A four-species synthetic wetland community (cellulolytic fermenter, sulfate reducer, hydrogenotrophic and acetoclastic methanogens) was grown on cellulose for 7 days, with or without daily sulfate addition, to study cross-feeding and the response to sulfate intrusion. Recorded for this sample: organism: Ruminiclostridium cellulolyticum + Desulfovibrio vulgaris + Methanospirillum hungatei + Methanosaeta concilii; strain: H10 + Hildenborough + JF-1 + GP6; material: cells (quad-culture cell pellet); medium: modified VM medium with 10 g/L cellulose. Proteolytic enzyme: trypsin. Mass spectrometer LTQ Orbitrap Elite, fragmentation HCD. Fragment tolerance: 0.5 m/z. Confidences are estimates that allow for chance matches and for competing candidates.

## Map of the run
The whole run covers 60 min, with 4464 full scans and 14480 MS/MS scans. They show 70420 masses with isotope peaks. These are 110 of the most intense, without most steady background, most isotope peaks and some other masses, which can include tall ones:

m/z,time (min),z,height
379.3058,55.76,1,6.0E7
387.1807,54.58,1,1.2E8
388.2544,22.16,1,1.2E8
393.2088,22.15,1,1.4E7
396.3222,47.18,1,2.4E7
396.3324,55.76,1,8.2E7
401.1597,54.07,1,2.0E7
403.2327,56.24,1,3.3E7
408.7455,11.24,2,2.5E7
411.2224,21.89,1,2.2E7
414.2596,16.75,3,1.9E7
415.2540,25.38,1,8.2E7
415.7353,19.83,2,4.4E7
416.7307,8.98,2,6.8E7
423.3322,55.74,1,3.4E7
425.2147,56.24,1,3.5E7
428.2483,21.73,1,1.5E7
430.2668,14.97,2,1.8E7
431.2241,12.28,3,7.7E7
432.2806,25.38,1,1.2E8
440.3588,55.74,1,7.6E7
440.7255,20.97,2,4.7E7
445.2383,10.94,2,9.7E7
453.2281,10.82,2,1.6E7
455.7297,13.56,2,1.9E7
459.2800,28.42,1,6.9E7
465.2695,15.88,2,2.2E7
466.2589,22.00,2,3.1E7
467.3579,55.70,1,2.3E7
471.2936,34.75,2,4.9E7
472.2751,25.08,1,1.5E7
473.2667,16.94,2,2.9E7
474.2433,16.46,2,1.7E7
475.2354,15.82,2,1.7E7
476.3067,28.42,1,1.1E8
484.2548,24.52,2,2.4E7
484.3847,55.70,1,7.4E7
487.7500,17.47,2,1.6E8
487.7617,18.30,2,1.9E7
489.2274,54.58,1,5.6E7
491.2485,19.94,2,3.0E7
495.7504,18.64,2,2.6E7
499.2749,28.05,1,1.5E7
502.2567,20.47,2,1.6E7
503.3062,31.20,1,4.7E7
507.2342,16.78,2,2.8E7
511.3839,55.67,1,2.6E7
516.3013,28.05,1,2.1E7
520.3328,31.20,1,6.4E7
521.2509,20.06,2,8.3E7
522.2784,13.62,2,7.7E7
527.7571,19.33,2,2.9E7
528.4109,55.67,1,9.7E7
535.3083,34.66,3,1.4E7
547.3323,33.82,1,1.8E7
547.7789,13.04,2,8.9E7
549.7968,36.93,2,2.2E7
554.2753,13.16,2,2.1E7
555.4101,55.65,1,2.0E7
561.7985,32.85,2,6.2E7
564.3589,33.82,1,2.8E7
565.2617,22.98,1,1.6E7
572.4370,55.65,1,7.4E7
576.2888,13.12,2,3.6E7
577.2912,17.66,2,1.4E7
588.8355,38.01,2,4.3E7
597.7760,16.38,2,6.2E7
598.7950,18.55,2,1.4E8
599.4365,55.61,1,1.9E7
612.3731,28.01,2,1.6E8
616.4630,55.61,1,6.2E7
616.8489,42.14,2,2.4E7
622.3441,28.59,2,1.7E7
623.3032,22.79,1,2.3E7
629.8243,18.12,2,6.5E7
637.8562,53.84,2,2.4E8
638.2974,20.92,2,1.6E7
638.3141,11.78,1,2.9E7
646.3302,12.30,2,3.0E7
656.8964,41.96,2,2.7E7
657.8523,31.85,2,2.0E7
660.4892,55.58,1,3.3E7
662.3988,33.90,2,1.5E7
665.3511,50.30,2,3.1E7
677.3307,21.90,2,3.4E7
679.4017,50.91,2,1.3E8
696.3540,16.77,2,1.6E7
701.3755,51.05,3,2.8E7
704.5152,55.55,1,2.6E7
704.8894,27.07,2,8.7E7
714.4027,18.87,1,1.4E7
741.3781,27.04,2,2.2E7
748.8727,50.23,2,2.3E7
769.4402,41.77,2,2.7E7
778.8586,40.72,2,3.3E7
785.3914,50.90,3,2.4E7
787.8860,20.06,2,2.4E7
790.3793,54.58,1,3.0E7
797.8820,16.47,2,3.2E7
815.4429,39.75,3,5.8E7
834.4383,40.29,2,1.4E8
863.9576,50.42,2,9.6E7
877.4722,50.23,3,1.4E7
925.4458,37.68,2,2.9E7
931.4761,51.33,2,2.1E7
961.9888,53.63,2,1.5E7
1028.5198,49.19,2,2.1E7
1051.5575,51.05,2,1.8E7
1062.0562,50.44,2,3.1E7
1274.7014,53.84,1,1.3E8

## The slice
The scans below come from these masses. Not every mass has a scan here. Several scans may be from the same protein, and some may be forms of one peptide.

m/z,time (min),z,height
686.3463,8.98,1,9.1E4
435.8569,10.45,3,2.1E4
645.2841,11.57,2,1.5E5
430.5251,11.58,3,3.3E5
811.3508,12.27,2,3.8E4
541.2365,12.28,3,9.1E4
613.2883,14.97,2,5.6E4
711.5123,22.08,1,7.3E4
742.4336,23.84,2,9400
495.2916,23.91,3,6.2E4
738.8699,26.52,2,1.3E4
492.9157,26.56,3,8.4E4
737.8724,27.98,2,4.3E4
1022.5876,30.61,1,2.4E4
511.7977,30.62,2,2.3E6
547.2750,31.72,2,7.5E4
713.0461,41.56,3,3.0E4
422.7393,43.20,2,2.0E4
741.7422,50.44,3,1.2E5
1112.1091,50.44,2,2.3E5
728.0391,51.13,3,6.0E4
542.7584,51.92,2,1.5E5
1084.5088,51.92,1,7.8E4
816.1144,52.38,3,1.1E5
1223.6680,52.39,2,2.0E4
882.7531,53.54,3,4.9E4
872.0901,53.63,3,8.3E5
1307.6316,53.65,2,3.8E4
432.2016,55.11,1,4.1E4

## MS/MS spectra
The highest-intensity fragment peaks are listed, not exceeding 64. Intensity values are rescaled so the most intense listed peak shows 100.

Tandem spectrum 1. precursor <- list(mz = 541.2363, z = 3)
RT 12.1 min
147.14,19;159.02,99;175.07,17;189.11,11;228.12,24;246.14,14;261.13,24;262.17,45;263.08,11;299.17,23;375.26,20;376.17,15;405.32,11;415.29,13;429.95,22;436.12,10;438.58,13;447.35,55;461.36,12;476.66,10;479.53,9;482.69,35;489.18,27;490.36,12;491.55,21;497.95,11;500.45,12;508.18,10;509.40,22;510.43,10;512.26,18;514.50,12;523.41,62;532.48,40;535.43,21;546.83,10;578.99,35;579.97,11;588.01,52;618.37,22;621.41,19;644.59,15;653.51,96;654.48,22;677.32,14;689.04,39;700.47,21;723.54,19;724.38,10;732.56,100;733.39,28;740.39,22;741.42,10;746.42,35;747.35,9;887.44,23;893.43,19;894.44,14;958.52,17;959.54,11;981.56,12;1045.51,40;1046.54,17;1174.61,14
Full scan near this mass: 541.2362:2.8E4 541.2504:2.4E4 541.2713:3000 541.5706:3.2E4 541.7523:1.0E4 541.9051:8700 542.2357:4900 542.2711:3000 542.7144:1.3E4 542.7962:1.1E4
First choice: SASAMESAM[+15.9949]NNHIDK
Certainty: confident, 99%
Identified fragments: y1+ 147.14; b2+ 159.02; b3-H2O+ 228.12; b3+ 246.14; y2+ 262.17; b4-H2O+ 299.17; y3+ 375.26; y4+ 512.26; y9++ 523.41; prec-H2O+++ 535.43; b11-H2O++ 546.83; y10++ 588.01; y11++ 653.51; y12++ 689.04; y13++ 732.56; y6+ 740.39; y6+ iso1 741.42; y7+ 887.44; y8+ 958.52; y8+ iso1 959.54; y9+ 1045.51; y9+ iso1 1046.54; y10+ 1174.61

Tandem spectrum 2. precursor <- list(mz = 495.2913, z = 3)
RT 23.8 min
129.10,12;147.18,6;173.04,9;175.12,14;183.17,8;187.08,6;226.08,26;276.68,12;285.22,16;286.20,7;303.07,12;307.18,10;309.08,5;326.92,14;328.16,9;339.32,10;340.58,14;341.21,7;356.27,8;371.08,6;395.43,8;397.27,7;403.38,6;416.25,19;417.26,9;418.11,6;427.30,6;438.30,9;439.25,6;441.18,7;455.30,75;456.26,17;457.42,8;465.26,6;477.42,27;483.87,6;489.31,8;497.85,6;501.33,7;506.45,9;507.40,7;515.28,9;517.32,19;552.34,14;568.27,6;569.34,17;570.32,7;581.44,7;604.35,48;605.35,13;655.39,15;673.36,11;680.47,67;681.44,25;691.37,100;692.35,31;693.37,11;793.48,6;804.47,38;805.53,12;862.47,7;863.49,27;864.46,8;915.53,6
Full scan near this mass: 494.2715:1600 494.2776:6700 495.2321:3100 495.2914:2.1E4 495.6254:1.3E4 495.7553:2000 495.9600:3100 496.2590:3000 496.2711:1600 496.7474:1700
First choice: KQVVPQLSSTIQR
Certainty: confident, 99%
Identified fragments: b2++ 129.10; y1+ 175.12; b5++ 276.68; y2-H2O+ 285.22; y2+ or y5++ 303.07; b6++ 340.58; b3+ 356.27; b7++ 397.27; y3+ 416.25; a4+ 427.30; b4-NH3+ 438.30; b4+ 455.30; b4+ iso1 456.26; prec-H2O+++ 489.31; y9-H2O++ 506.45; y9++ 515.28; y4+ 517.32; b5+ 552.34; y5+ 604.35; y5+ iso1 605.35; b12++ 655.39; y6-H2O+ 673.36; b6+ 680.47; b6+ iso1 681.44; y6+ 691.37; y6+ iso1 692.35; b7+ 793.48; y7+ 804.47; y7+ iso1 805.53; b8-H2O+ 862.47; b8-NH3+ 863.49; b8-NH3+ iso1 864.46; y8-NH3+ 915.53

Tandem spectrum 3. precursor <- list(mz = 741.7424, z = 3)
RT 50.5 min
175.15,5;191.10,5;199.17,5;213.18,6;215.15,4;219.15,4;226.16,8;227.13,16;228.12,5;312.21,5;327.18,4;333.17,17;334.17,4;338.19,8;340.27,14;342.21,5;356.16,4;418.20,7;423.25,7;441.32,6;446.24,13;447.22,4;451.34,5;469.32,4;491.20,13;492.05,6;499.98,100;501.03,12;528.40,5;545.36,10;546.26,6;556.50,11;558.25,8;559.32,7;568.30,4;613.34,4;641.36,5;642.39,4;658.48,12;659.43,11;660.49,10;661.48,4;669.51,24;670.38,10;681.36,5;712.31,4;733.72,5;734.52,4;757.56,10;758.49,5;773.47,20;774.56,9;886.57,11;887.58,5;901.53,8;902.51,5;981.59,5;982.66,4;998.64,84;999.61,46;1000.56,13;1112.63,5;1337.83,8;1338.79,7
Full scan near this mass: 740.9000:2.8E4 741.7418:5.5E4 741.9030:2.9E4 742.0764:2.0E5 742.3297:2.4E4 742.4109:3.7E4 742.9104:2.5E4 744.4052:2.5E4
First choice: AFNIVLVEPEIPQNTGNIVR
Certainty: confident, 99%
Identified fragments: y1+ 175.15; a2+ 191.10; b2+ 219.15; b3+ 333.17; b4+ 446.24; b4+ iso1 447.22; y8++ 451.34; y9++ 499.98; b5-NH3+ 528.40; b5+ 545.36; y10++ 556.50; y5+ 558.25; b11++ 613.34; b6+ 658.48; y6+ 659.43; y12++ 669.51; b7+ 757.56; b7+ iso1 758.49; y7+ 773.47; y7+ iso1 774.56; b8+ 886.57; b8+ iso1 887.58; y8+ 901.53; y8+ iso1 902.51; y9-NH3+ 981.59; y9+ 998.64; y9+ iso1 999.61; b10+ 1112.63; y12+ 1337.83; y12+ iso1 1338.79

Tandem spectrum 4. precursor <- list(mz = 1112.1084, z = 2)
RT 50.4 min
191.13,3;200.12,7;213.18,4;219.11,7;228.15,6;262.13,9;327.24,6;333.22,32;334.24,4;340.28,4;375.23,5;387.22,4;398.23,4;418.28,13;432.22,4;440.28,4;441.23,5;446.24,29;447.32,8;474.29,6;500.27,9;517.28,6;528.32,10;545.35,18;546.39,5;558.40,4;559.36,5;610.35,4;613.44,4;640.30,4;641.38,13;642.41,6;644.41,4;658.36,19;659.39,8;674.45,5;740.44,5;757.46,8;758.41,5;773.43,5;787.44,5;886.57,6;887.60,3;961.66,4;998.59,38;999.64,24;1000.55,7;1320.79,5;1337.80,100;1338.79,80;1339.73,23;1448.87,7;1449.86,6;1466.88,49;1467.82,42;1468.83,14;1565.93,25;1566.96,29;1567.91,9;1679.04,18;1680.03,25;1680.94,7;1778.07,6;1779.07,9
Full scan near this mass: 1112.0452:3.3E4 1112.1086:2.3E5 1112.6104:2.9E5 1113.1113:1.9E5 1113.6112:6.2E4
The same neutral mass as scan 3, at another charge and at about the same time. The peaks in common include scan 3's b6+, b7+, b8+, y5+, y6+, y7+, y9+ and y12+.
First choice: AFNIVLVEPEIPQNTGNIVR
Certainty: confident, 99%
Identified fragments: a2+ 191.13; b2+ 219.11; b3+ 333.22; y3+ 387.22; a4+ 418.28; b4+ 446.24; b4+ iso1 447.32; a5+ 517.28; b5-NH3+ 528.32; b5+ 545.35; b5+ iso1 546.39; y5+ 558.40; b6-H2O+ 640.30; b6-NH3+ or y6-H2O+ 641.38; b6+ 658.36; y6+ 659.39; b7-NH3+ 740.44; b7+ 757.46; b7+ iso1 758.41; y7+ 773.43; b8+ 886.57; b8+ iso1 887.60; y9+ 998.59; y9+ iso1 999.64; y12-NH3+ 1320.79; y12+ 1337.80; y12+ iso1 1338.79; y13-H2O+ 1448.87; y13+ 1466.88; y13+ iso1 1467.82; y14+ 1565.93; y14+ iso1 1566.96; y15+ 1679.04; y16+ 1778.07

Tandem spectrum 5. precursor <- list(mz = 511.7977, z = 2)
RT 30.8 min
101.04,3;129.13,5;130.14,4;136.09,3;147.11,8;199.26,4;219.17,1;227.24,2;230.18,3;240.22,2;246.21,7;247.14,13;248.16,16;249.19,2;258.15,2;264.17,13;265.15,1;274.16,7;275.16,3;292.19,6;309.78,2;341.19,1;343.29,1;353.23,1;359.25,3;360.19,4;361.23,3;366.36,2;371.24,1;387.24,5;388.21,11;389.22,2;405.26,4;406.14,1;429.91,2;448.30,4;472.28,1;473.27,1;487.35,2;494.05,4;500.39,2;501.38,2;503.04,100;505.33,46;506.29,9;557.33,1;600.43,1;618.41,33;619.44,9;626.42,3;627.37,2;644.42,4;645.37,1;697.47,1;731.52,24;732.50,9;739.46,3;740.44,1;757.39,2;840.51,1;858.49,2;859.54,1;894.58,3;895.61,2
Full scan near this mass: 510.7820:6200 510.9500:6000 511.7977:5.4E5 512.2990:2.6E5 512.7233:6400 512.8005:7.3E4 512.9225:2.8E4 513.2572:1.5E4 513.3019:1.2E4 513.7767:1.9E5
First choice: QYLLGSITK
Certainty: confident, 99%
Identified fragments: a1+ 101.04; y1-H2O+ 129.13; Y immonium 136.09; y1+ 147.11; y2-H2O+ 230.18; y2+ 248.16; a2+ 264.17; b2-H2O+ 274.16; b2+ 292.19; y3+ 361.23; y7++ 366.36; b3-H2O+ 387.24; b3-NH3+ 388.21; b3-NH3+ iso1 389.22; b3+ 405.26; b3+ iso1 406.14; y4+ 448.30; y5-H2O+ 487.35; b4-NH3+ 501.38; prec-H2O++ 503.04; y5+ 505.33; y5+ iso1 506.29; y6+ 618.41; y6+ iso1 619.44; b6-H2O+ 644.42; y7+ 731.52; y7+ iso1 732.50; b7-H2O+ 757.39; y8+ 894.58; y8+ iso1 895.61

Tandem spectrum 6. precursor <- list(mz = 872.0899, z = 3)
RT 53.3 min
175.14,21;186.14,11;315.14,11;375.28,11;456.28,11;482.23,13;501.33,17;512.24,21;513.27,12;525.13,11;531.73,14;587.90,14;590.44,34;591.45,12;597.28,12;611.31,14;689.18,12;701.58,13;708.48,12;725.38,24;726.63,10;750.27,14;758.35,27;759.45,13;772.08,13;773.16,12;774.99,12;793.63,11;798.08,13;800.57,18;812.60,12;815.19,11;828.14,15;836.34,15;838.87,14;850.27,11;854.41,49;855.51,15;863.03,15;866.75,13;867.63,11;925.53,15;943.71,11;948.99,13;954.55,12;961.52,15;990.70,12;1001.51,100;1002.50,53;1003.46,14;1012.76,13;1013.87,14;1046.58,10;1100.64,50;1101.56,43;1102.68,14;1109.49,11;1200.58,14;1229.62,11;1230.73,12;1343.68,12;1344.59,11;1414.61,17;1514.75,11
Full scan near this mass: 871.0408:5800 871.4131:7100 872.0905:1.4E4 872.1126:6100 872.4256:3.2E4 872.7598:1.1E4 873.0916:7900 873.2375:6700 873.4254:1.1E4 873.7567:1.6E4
First choice: YKGQIPIWDVANEVFEENGSYR
Certainty: confident, 98%
Identified fragments: y1+ 175.14; y4+ 482.23; y8++ 501.33; b5+ 590.44; b5+ iso1 591.45; y6+ 725.38; b7+ 800.57; y14++ 815.19; y7+ 854.41; y7+ iso1 855.51; y8+ 1001.51; y8+ iso1 1002.50; y9+ 1100.64; b10+ 1200.58; y10+ 1229.62; y11+ 1343.68; y11+ iso1 1344.59; y12+ 1414.61; b13+ 1514.75

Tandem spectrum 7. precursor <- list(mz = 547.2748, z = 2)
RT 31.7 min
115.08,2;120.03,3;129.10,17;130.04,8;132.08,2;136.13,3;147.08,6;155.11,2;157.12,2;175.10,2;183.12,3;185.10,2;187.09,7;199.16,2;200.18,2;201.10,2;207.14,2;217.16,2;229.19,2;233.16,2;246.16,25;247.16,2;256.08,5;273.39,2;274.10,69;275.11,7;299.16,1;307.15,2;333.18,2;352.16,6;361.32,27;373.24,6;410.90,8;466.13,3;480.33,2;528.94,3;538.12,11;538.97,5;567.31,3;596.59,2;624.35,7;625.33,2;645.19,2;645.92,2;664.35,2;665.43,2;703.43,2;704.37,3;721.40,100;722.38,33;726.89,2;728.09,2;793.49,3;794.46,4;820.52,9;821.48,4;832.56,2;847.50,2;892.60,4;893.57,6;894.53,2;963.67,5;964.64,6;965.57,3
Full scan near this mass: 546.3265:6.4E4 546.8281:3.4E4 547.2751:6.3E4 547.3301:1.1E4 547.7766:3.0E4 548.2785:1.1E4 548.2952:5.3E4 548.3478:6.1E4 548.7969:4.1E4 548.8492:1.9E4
First choice: SWVPGTFSGR
Certainty: confident, 99%
Identified fragments: F immonium 120.03; y1-H2O+ 157.12; a2+ 246.16; b2-H2O+ 256.08; b2+ 274.10; y7++ 361.32; b3+ 373.24; y8++ 410.90; y4+ 466.13; prec-H2O++ 538.12; y5+ 567.31; y6+ 624.35; y6+ iso1 625.33; y7-H2O+ 703.43; y7-NH3+ 704.37; y7+ 721.40; y7+ iso1 722.38; y8+ 820.52; y8+ iso1 821.48

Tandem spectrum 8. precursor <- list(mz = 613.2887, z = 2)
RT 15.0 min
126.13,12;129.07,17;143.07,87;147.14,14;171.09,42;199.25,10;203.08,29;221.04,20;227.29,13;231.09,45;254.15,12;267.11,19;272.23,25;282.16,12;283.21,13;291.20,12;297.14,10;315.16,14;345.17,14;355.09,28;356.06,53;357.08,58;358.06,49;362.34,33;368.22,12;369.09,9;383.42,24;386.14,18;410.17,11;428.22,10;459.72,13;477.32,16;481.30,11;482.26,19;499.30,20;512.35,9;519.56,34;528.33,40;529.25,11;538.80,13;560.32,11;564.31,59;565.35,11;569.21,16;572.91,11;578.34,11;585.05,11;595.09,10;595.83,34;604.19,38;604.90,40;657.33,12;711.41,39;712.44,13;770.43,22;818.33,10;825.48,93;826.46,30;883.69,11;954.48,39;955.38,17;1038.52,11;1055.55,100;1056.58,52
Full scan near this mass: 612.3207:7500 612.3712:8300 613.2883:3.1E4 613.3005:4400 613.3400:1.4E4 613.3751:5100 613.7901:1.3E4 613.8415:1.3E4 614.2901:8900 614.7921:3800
First choice: AVTENFSDAGSK
Certainty: confident, 99%
Identified fragments: y1-H2O+ 129.07; a2+ 143.07; y1+ 147.14; b2+ 171.09; b3-H2O+ 254.15; b3+ 272.23; y3+ 291.20; y4+ 362.34; y5+ 477.32; y10++ 528.33; y6+ 564.31; y6+ iso1 565.35; prec-H2O++ 604.19; y7+ 711.41; y7+ iso1 712.44; y8+ 825.48; y8+ iso1 826.46; y9+ 954.48; y9+ iso1 955.38; y10-NH3+ 1038.52; y10+ 1055.55; y10+ iso1 1056.58

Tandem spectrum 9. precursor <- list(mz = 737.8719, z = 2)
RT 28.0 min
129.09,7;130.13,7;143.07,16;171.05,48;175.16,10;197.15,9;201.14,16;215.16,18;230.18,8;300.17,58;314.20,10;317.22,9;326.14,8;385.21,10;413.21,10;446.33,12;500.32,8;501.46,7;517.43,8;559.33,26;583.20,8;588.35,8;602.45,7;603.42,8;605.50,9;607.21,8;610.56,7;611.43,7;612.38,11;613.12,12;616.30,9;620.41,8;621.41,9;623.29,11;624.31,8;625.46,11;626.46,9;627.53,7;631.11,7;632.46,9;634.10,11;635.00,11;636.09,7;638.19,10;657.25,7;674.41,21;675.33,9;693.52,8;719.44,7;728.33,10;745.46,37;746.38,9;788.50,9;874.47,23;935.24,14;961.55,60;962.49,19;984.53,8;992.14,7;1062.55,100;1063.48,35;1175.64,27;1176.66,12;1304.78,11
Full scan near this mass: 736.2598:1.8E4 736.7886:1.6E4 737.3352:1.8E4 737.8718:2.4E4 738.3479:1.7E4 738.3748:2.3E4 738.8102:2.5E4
First choice: VAQ[+0.9840]ITSEADLEAAR
Certainty: confident, 99%
Identified fragments: a2+ 143.07; b2+ 171.05; y1+ 175.16; b3+ 300.17; y3+ 317.22; a4+ 385.21; b4+ 413.21; y4+ 446.33; y5+ 559.33; y11++ 588.35; y6-NH3+ 657.25; y6+ 674.41; y6+ iso1 675.33; y7+ 745.46; y7+ iso1 746.38; y8+ 874.47; y9+ 961.55; y9+ iso1 962.49; y10+ 1062.55; y10+ iso1 1063.48; y11+ 1175.64; y11+ iso1 1176.66; y12+ 1304.78

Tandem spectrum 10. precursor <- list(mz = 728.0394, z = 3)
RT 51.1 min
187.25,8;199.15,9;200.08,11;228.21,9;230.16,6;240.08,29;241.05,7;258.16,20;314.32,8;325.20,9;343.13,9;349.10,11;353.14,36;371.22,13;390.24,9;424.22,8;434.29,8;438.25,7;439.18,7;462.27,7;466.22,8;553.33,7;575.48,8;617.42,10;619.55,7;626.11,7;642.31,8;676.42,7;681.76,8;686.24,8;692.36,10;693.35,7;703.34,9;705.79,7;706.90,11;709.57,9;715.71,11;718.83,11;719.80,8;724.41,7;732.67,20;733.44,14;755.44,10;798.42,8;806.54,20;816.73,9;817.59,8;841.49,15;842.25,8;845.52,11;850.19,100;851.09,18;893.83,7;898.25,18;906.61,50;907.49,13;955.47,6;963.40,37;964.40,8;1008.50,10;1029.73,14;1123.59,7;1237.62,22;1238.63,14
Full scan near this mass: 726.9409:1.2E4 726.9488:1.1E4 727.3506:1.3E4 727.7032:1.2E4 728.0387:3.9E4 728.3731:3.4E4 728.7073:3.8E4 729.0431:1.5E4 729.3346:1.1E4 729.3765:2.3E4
First choice: EQLISFNINDYIDNIKDK
Certainty: confident, 99%
Identified fragments: a2+ 230.16; b2-H2O+ 240.08; b2+ 258.16; b3-H2O+ 353.14; b3+ 371.22; y3+ 390.24; b4-H2O+ 466.22; y5+ 617.42; y10++ 619.55; y13++ 806.54; y7+ 845.52; y14++ 850.19; y15++ 906.61; y16++ 963.40; y8+ 1008.50; y9+ 1123.59; y10+ 1237.62; y10+ iso1 1238.63

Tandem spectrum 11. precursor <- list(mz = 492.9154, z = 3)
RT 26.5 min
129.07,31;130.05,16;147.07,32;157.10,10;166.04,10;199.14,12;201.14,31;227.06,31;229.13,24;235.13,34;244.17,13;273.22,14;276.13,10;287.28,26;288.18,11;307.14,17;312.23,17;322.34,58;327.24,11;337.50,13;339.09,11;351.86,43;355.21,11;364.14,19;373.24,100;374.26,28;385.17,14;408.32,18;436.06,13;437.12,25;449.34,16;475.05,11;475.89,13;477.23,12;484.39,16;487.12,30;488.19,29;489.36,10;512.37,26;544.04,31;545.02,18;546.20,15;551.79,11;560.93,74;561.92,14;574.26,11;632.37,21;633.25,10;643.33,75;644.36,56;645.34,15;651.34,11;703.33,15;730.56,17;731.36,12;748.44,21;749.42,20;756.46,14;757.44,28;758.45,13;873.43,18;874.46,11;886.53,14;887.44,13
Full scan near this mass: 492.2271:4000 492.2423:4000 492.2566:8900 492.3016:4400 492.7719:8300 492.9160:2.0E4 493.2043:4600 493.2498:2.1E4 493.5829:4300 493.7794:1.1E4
First choice: QDIPHELGVDPEK
Certainty: confident, 99%
Identified fragments: y1-H2O+ 129.07; y1+ 147.07; b2-NH3+ 227.06; b2+ 244.17; y2+ 276.13; b6-H2O++ 351.86; y3-H2O+ 355.21; y3+ 373.24; y3+ iso1 374.26; y9++ 512.37; y10++ 560.93; b5-NH3+ 574.26; y7+ 757.44; y7+ iso1 758.45; y8+ 886.53

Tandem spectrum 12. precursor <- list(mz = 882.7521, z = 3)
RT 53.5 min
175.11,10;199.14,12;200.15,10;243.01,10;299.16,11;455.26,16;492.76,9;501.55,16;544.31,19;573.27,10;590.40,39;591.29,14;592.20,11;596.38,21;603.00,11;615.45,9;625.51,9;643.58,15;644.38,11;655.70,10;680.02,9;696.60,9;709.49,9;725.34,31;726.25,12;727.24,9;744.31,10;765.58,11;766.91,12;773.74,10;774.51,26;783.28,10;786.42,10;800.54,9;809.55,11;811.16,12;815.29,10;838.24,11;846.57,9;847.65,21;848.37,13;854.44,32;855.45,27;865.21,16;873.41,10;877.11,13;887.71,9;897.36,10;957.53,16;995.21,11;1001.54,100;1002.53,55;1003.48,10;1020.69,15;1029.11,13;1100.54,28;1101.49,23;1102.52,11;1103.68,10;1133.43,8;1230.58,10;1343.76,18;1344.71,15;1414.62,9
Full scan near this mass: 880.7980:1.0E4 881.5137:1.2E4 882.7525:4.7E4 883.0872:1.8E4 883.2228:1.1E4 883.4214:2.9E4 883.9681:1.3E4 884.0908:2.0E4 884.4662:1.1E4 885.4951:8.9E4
Compared with scan 6, this peptide measures about 31.99 Da heavier. Recurring here: scan 6's b7+, y1+, y6+, y7+, y8+, y9+, y11+ and y12+.
First choice: YKGQIPIW[+31.9898]DVANEVFEENGSYR
Certainty: fairly confident, 85%
Identified fragments: y1+ 175.11; b5+ 590.40; b5+ iso1 591.29; y5+ 596.38; y10++ 615.45; b11-H2O++ 643.58; b12++ 709.49; y6+ 725.34; y6+ iso1 726.25; b7+ 800.54; y7+ 854.44; prec-H2O+++ 877.11; b15++ 897.36; y8+ 1001.54; y8+ iso1 1002.53; y17++ 1029.11; y9+ 1100.54; y9+ iso1 1101.49; y11+ 1343.76; y11+ iso1 1344.71; y12+ 1414.62

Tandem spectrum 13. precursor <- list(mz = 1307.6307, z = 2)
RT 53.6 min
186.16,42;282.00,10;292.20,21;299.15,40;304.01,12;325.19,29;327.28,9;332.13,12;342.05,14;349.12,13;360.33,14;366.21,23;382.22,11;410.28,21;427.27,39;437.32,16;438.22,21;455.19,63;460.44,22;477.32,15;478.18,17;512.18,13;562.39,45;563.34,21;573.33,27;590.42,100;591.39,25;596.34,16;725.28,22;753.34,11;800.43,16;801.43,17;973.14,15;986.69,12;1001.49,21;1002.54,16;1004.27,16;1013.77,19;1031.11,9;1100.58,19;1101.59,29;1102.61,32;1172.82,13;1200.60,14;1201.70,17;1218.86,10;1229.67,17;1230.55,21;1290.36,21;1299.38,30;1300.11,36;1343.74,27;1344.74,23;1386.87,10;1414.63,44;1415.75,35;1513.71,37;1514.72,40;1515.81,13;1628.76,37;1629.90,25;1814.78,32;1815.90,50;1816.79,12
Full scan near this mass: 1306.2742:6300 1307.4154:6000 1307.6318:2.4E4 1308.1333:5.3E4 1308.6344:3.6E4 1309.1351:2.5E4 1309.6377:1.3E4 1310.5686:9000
The same neutral mass as scan 6, at another charge and at about the same time. The peaks in common include scan 6's b10+, b13+, y6+, y8+, y9+, y10+, y11+ and y12+.
First choice: YKGQIPIWDVANEVFEENGSYR
Certainty: confident, 99%
Identified fragments: b2+ 292.20; b3-NH3+ 332.13; b3+ 349.12; b4+ 477.32; a5+ 562.39; b5-NH3+ 573.33; b5+ 590.42; b5+ iso1 591.39; y5+ 596.34; y6+ 725.28; b7+ 800.43; b8+ 986.69; y8+ 1001.49; y8+ iso1 1002.54; y9+ 1100.58; b9+ 1101.59; b10+ 1200.60; y10+ 1229.67; y11+ 1343.74; y11+ iso1 1344.74; y12+ 1414.63; y12+ iso1 1415.75; y13+ 1513.71; b13+ 1514.72; b13+ iso1 1515.81; y14+ 1628.76; y14+ iso1 1629.90; y15+ 1814.78

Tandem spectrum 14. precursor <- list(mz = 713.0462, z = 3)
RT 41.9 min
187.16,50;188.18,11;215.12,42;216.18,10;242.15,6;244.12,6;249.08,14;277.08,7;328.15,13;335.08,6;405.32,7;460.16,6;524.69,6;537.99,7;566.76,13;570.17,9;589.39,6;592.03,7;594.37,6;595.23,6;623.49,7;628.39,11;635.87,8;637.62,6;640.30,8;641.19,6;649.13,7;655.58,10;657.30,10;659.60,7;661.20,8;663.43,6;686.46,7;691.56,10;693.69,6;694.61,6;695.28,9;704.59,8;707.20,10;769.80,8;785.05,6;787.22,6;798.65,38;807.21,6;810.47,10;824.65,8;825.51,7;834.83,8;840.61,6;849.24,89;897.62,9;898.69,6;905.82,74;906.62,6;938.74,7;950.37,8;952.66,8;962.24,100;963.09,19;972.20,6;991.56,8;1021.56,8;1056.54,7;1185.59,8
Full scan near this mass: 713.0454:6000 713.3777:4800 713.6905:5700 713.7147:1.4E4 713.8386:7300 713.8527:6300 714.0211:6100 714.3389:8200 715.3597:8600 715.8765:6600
First choice: TILLTGDRDSLQLASNYTR
Certainty: confident, 99%
Identified fragments: a2+ 187.16; b2+ 215.12; y4++ 277.08; b3+ 328.15; y5+ 640.30; b12++ 657.30; prec-H2O+++ 707.20; y13++ 769.80; y14++ 798.65; y7+ 824.65; y15++ 849.24; y16++ 905.82; y8+ 952.66; y17++ 962.24; b11+ 1185.59

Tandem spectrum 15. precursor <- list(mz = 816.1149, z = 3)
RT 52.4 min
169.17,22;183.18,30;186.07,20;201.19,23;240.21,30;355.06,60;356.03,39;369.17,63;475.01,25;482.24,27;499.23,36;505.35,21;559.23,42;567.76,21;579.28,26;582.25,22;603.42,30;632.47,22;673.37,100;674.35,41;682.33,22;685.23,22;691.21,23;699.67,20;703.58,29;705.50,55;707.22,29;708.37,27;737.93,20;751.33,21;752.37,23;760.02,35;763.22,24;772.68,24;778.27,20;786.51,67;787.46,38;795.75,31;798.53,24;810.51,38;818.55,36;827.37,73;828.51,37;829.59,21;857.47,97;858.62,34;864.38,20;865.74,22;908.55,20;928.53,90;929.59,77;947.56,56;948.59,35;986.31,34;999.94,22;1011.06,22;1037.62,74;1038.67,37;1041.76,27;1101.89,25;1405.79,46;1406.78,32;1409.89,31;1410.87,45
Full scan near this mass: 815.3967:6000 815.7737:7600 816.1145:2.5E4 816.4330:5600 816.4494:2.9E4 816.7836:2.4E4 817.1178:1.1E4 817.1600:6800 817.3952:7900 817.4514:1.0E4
First choice: LGDNVSLQPIPAAELAAINGVLDR
Certainty: fairly confident, 90%
Identified fragments: b5-NH3+ 482.24; b5+ 499.23; y5+ 559.23; b12++ 603.42; y6+ 673.37; y6+ iso1 674.35; b7-NH3+ 682.33; b14++ 703.58; y14++ 705.50; b15++ 760.02; y7+ 786.51; y7+ iso1 787.46; b16++ 795.75; b8+ 827.37; b8+ iso1 828.51; y8+ 857.47; y8+ iso1 858.62; y9+ 928.53; b10+ 1037.62; b10+ iso1 1038.67; y10+ 1041.76; b14+ 1405.79; b14+ iso1 1406.78; y14+ 1409.89

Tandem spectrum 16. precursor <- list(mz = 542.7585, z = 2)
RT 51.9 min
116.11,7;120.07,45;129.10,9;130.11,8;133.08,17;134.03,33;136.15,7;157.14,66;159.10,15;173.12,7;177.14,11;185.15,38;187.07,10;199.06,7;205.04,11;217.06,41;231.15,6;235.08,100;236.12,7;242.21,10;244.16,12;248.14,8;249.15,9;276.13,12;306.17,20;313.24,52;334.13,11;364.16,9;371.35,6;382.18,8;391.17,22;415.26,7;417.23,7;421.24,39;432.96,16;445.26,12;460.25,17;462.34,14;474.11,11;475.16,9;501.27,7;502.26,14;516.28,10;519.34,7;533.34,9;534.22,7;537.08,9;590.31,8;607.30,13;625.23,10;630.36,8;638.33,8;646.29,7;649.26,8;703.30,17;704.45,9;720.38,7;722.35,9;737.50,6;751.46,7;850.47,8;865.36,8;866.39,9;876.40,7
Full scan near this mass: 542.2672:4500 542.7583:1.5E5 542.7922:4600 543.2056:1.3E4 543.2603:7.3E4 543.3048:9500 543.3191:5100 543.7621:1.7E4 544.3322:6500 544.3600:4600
First choice: AIQFWGFTD
Certainty: confident, 99%
Identified fragments: y1-H2O+ 116.11; F immonium 120.07; y1+ 134.03; a2+ 157.14; W immonium 159.10; b2+ 185.15; y2-H2O+ 217.06; y2+ 235.08; b3+ 313.24; y3-H2O+ 364.16; y3+ 382.18; b4+ 460.25; y5+ 625.23; b5+ 646.29; b6+ 703.30; b6+ iso1 704.45; b7+ 850.47

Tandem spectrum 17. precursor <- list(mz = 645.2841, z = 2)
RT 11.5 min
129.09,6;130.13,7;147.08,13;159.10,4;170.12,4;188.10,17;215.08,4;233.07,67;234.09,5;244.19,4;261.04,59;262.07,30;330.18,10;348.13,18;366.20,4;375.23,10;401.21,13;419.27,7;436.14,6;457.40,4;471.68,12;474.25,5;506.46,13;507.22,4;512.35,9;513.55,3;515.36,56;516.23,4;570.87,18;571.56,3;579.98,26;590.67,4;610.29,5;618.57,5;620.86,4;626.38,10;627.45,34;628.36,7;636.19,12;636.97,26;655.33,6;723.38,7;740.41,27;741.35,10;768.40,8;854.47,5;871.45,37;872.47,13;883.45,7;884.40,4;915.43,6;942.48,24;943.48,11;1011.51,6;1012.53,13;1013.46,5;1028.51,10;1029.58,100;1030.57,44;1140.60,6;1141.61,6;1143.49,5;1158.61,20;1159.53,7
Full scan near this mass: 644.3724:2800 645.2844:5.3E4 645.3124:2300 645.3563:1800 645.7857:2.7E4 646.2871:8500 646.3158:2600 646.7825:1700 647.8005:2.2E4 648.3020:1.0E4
Against scan 1, this peptide measures about 332.13 Da lighter. Recurring here: that scan's y1+, y3+, y4+ and y6+. Moved by the same mass: scan 1's y8+ to 626.38 (y5+ here).
First choice: MESAMNNHIDK
Certainty: confident, 99%
Identified fragments: y1-H2O+ 129.09; y1-NH3+ 130.13; y1+ 147.08; a2+ 233.07; y2-H2O+ 244.19; b2+ 261.04; b3-H2O+ 330.18; b3+ 348.13; y3+ 375.23; b4-H2O+ 401.21; b4+ 419.27; y8++ 471.68; y9-H2O++ or b9-NH3++ 506.46; y4+ 512.35; y9++ 515.36; y10-H2O++ 570.87; y10++ 579.98; y5+ 626.38; y6-NH3+ 723.38; y6+ 740.41; y6+ iso1 741.35; y7-NH3+ 854.47; y7+ 871.45; y7+ iso1 872.47; b8+ 915.43; y8+ 942.48; y8+ iso1 943.48; y9-NH3+ 1012.53; y9-NH3+ iso1 1013.46; b9+ 1028.51; y9+ 1029.58; y9+ iso1 1030.57; y10-H2O+ 1140.60; b10+ 1143.49; y10+ 1158.61; y10+ iso1 1159.53

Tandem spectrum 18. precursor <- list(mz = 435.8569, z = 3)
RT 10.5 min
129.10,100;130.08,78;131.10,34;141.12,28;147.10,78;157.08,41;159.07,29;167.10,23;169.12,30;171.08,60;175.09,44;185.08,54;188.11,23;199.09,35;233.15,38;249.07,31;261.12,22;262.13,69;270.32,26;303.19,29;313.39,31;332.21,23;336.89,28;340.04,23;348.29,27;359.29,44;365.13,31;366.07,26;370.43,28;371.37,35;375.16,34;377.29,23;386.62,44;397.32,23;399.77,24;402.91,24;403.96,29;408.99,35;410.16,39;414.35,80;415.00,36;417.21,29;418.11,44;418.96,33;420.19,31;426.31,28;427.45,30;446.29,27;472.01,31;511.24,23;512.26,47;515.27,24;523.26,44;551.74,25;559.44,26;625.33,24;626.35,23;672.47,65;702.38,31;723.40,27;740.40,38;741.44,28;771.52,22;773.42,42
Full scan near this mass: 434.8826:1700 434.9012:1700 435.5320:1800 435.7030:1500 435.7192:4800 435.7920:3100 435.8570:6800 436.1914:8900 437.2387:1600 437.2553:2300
Relative to scan 17, this peptide measures about 16.00 Da heavier. Shared peaks include scan 17's b2+, y1+, y3+, y4+ and y6+.
First choice: MESAM[+15.9949]NNHIDK
Certainty: fairly confident, 90%
Could also be: M[+15.9949]ESAMNNHIDK [doubtful, 10%]
Identified fragments for the first candidate: y1-H2O+ 129.10; y1+ 147.10; y3++ 188.11; a2+ 233.15; b2+ 261.12; y2+ 262.13; y3+ 375.16; y4+ 512.26; y6+ 740.40

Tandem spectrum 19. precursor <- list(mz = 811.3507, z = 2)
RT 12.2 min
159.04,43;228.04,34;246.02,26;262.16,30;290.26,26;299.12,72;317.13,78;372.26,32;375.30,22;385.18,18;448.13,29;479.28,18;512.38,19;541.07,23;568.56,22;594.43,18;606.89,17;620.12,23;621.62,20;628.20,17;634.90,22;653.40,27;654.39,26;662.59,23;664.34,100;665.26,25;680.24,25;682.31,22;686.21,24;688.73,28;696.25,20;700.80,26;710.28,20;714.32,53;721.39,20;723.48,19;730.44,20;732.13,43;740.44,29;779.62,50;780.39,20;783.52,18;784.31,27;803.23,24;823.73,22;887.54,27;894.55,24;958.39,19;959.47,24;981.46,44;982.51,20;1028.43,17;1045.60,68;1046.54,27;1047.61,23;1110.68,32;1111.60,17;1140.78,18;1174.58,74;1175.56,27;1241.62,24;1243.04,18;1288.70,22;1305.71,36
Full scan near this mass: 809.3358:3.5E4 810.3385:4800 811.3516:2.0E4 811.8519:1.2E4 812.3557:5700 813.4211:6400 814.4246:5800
The same neutral mass as scan 1, at another charge and at about the same time. Shared peaks include scan 1's y3+, y4+, y6+, y7+, y8+, y9+, y10+ and y11++.
First choice: SASAMESAM[+15.9949]NNHIDK
Certainty: confident, 99%
Identified fragments: b2+ 159.04; b3-H2O+ 228.04; b3+ 246.02; y2+ 262.16; b4-H2O+ 299.12; b4+ 317.13; y3+ 375.30; b5+ 448.13; y4+ 512.38; y11++ 653.40; b7+ 664.34; b7+ iso1 665.26; y6-NH3+ or y13-H2O++ 723.48; y6+ 740.44; y7+ 887.54; y8+ 958.39; y9-NH3+ 1028.43; y9+ 1045.60; y9+ iso1 1046.54; b11+ 1110.68; b11+ iso1 1111.60; y10+ 1174.58; y10+ iso1 1175.56; y11+ 1305.71

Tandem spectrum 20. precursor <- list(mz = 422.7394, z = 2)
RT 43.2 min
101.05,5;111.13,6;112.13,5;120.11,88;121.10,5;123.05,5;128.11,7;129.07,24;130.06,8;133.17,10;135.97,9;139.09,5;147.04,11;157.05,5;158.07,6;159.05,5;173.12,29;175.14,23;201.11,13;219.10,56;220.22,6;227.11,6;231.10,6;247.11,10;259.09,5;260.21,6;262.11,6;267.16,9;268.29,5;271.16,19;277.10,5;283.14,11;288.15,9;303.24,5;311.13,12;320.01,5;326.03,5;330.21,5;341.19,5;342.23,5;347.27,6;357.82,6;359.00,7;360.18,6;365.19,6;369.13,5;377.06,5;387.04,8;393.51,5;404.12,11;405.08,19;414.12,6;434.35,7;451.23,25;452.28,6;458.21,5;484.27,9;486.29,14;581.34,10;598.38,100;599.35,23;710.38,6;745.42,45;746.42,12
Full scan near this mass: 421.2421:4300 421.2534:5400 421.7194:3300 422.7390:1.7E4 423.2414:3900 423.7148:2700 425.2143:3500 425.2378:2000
First choice: none found

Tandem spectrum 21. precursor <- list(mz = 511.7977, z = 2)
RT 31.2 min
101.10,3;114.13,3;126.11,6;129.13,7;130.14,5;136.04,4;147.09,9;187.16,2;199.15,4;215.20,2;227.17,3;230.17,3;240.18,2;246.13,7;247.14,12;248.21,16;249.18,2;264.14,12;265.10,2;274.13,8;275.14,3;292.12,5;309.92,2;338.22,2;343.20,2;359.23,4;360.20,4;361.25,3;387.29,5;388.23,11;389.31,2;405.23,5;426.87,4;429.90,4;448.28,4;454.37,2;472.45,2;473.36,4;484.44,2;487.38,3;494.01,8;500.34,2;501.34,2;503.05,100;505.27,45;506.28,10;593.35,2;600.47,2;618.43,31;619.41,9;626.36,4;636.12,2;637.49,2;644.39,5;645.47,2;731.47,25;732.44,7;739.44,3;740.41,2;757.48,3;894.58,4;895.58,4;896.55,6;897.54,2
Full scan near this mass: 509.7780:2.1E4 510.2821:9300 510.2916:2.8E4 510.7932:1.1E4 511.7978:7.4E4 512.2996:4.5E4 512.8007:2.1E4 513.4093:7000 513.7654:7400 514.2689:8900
The same precursor as scan 5 and at about the same time. Recurring here: that scan's y1+, y2+, y3+, y4+, y5+, y6+, y7+ and y8+.
First choice: QYLLGSITK
Certainty: confident, 99%
Identified fragments: a1+ 101.10; y1-H2O+ 129.13; Y immonium 136.04; y1+ 147.09; y2-H2O+ 230.17; y2+ 248.21; a2+ 264.14; b2-H2O+ 274.13; b2+ 292.12; y3+ 361.25; b3-H2O+ 387.29; b3-NH3+ 388.23; b3-NH3+ iso1 389.31; b3+ 405.23; y4+ 448.28; y5-H2O+ 487.38; b4-H2O+ 500.34; prec-H2O++ 503.05; y5+ 505.27; y5+ iso1 506.28; y6+ 618.43; y6+ iso1 619.41; b6-H2O+ 644.39; b6-H2O+ iso1 645.47; y7+ 731.47; y7+ iso1 732.44; b7-H2O+ 757.48; y8+ 894.58

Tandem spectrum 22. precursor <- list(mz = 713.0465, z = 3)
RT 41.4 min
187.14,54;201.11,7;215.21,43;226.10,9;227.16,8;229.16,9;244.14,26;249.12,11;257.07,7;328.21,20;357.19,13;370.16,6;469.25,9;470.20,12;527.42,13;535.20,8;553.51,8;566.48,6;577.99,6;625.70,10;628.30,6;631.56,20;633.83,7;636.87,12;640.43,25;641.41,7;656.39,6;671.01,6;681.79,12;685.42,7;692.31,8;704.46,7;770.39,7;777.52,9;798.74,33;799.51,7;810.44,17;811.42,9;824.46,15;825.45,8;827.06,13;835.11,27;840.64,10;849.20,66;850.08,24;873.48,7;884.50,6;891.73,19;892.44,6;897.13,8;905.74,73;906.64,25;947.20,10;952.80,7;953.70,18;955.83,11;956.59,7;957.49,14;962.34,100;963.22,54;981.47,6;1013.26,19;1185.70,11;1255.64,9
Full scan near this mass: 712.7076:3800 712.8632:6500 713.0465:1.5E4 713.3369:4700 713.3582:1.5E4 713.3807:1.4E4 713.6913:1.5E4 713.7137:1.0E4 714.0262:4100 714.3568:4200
The same precursor as scan 14 and at about the same time. The peaks in common include scan 14's b3+, b11+, y5+, y7+, y14++, y15++, y16++ and y17++.
First choice: TILLTGDRDSLQLASNYTR
Certainty: confident, 99%
Identified fragments: a2+ 187.14; b2+ 215.21; b3+ 328.21; y4-H2O+ 535.20; y4+ 553.51; y15+++ 566.48; y5+ 640.43; y5+ iso1 641.41; y14++ 798.74; y7+ 824.46; y7+ iso1 825.45; y15++ 849.20; y16++ 905.74; y17++ 962.34; b11+ 1185.70

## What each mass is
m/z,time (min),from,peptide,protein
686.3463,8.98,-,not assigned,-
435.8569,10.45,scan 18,MESAM[+15.9949]NNHIDK (site uncertain),xyn10A
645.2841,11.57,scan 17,MESAMNNHIDK,xyn10A
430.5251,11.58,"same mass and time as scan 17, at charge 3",MESAMNNHIDK,xyn10A
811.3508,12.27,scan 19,SASAMESAM[+15.9949]NNHIDK,xyn10A
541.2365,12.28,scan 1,SASAMESAM[+15.9949]NNHIDK,xyn10A
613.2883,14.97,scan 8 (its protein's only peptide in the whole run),AVTENFSDAGSK,Sugar-binding domain protein (B8I0Y0) (rests on one peptide)
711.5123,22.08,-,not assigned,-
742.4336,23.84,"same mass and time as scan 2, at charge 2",KQVVPQLSSTIQR,inorganic diphosphatase (B8I555)
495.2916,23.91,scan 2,KQVVPQLSSTIQR,inorganic diphosphatase (B8I555)
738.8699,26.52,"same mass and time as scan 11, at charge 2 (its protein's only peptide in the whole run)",QDIPHELGVDPEK,cbiX (rests on one peptide)
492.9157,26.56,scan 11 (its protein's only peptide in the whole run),QDIPHELGVDPEK,cbiX (rests on one peptide)
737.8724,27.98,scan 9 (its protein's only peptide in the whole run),VAQ[+0.9840]ITSEADLEAAR,atpE (rests on one peptide)
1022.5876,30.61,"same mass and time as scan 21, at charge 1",QYLLGSITK,xyn10A
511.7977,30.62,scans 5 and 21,QYLLGSITK,xyn10A
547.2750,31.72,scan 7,SWVPGTFSGR,xyn10A
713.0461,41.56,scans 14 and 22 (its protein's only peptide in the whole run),TILLTGDRDSLQLASNYTR,polA (rests on one peptide)
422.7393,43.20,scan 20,not assigned,-
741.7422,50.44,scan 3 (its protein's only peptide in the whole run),AFNIVLVEPEIPQNTGNIVR,Putative tRNA (cytidine(34)-2'-O)-methyltransferase (B8I4W1) (rests on one peptide)
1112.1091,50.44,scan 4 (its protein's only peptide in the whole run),AFNIVLVEPEIPQNTGNIVR,Putative tRNA (cytidine(34)-2'-O)-methyltransferase (B8I4W1) (rests on one peptide)
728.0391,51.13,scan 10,EQLISFNINDYIDNIKDK,inorganic diphosphatase (B8I555)
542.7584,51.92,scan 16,AIQFWGFTD,xyn10A
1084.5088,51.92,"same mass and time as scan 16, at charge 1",AIQFWGFTD,xyn10A
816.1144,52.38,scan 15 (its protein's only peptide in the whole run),LGDNVSLQPIPAAELAAINGVLDR,Uncharacterized protein (Q72DS8) (rests on one peptide)
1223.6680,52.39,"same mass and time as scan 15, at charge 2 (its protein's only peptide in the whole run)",LGDNVSLQPIPAAELAAINGVLDR,Uncharacterized protein (Q72DS8) (rests on one peptide)
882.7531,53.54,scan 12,YKGQIPIW[+31.9898]DVANEVFEENGSYR,xyn10A
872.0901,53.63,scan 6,YKGQIPIWDVANEVFEENGSYR,xyn10A
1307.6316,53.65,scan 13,YKGQIPIWDVANEVFEENGSYR,xyn10A
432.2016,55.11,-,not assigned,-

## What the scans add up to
- Scans 1, 5, 6, 7, 12, 13, 16, 17, 18, 19 and 21: 6 peptides of Beta-xylanase (xyn10A, Q0PRN5). These scans cover residues 128-142, 147-168, 302-310, 313-322 and 374-382 of its 423 residues.
- Scans 2 and 10: 2 peptides of inorganic diphosphatase (Ccel_0248, B8I555). These scans cover residues 254-271 and 533-545 of its 548 residues.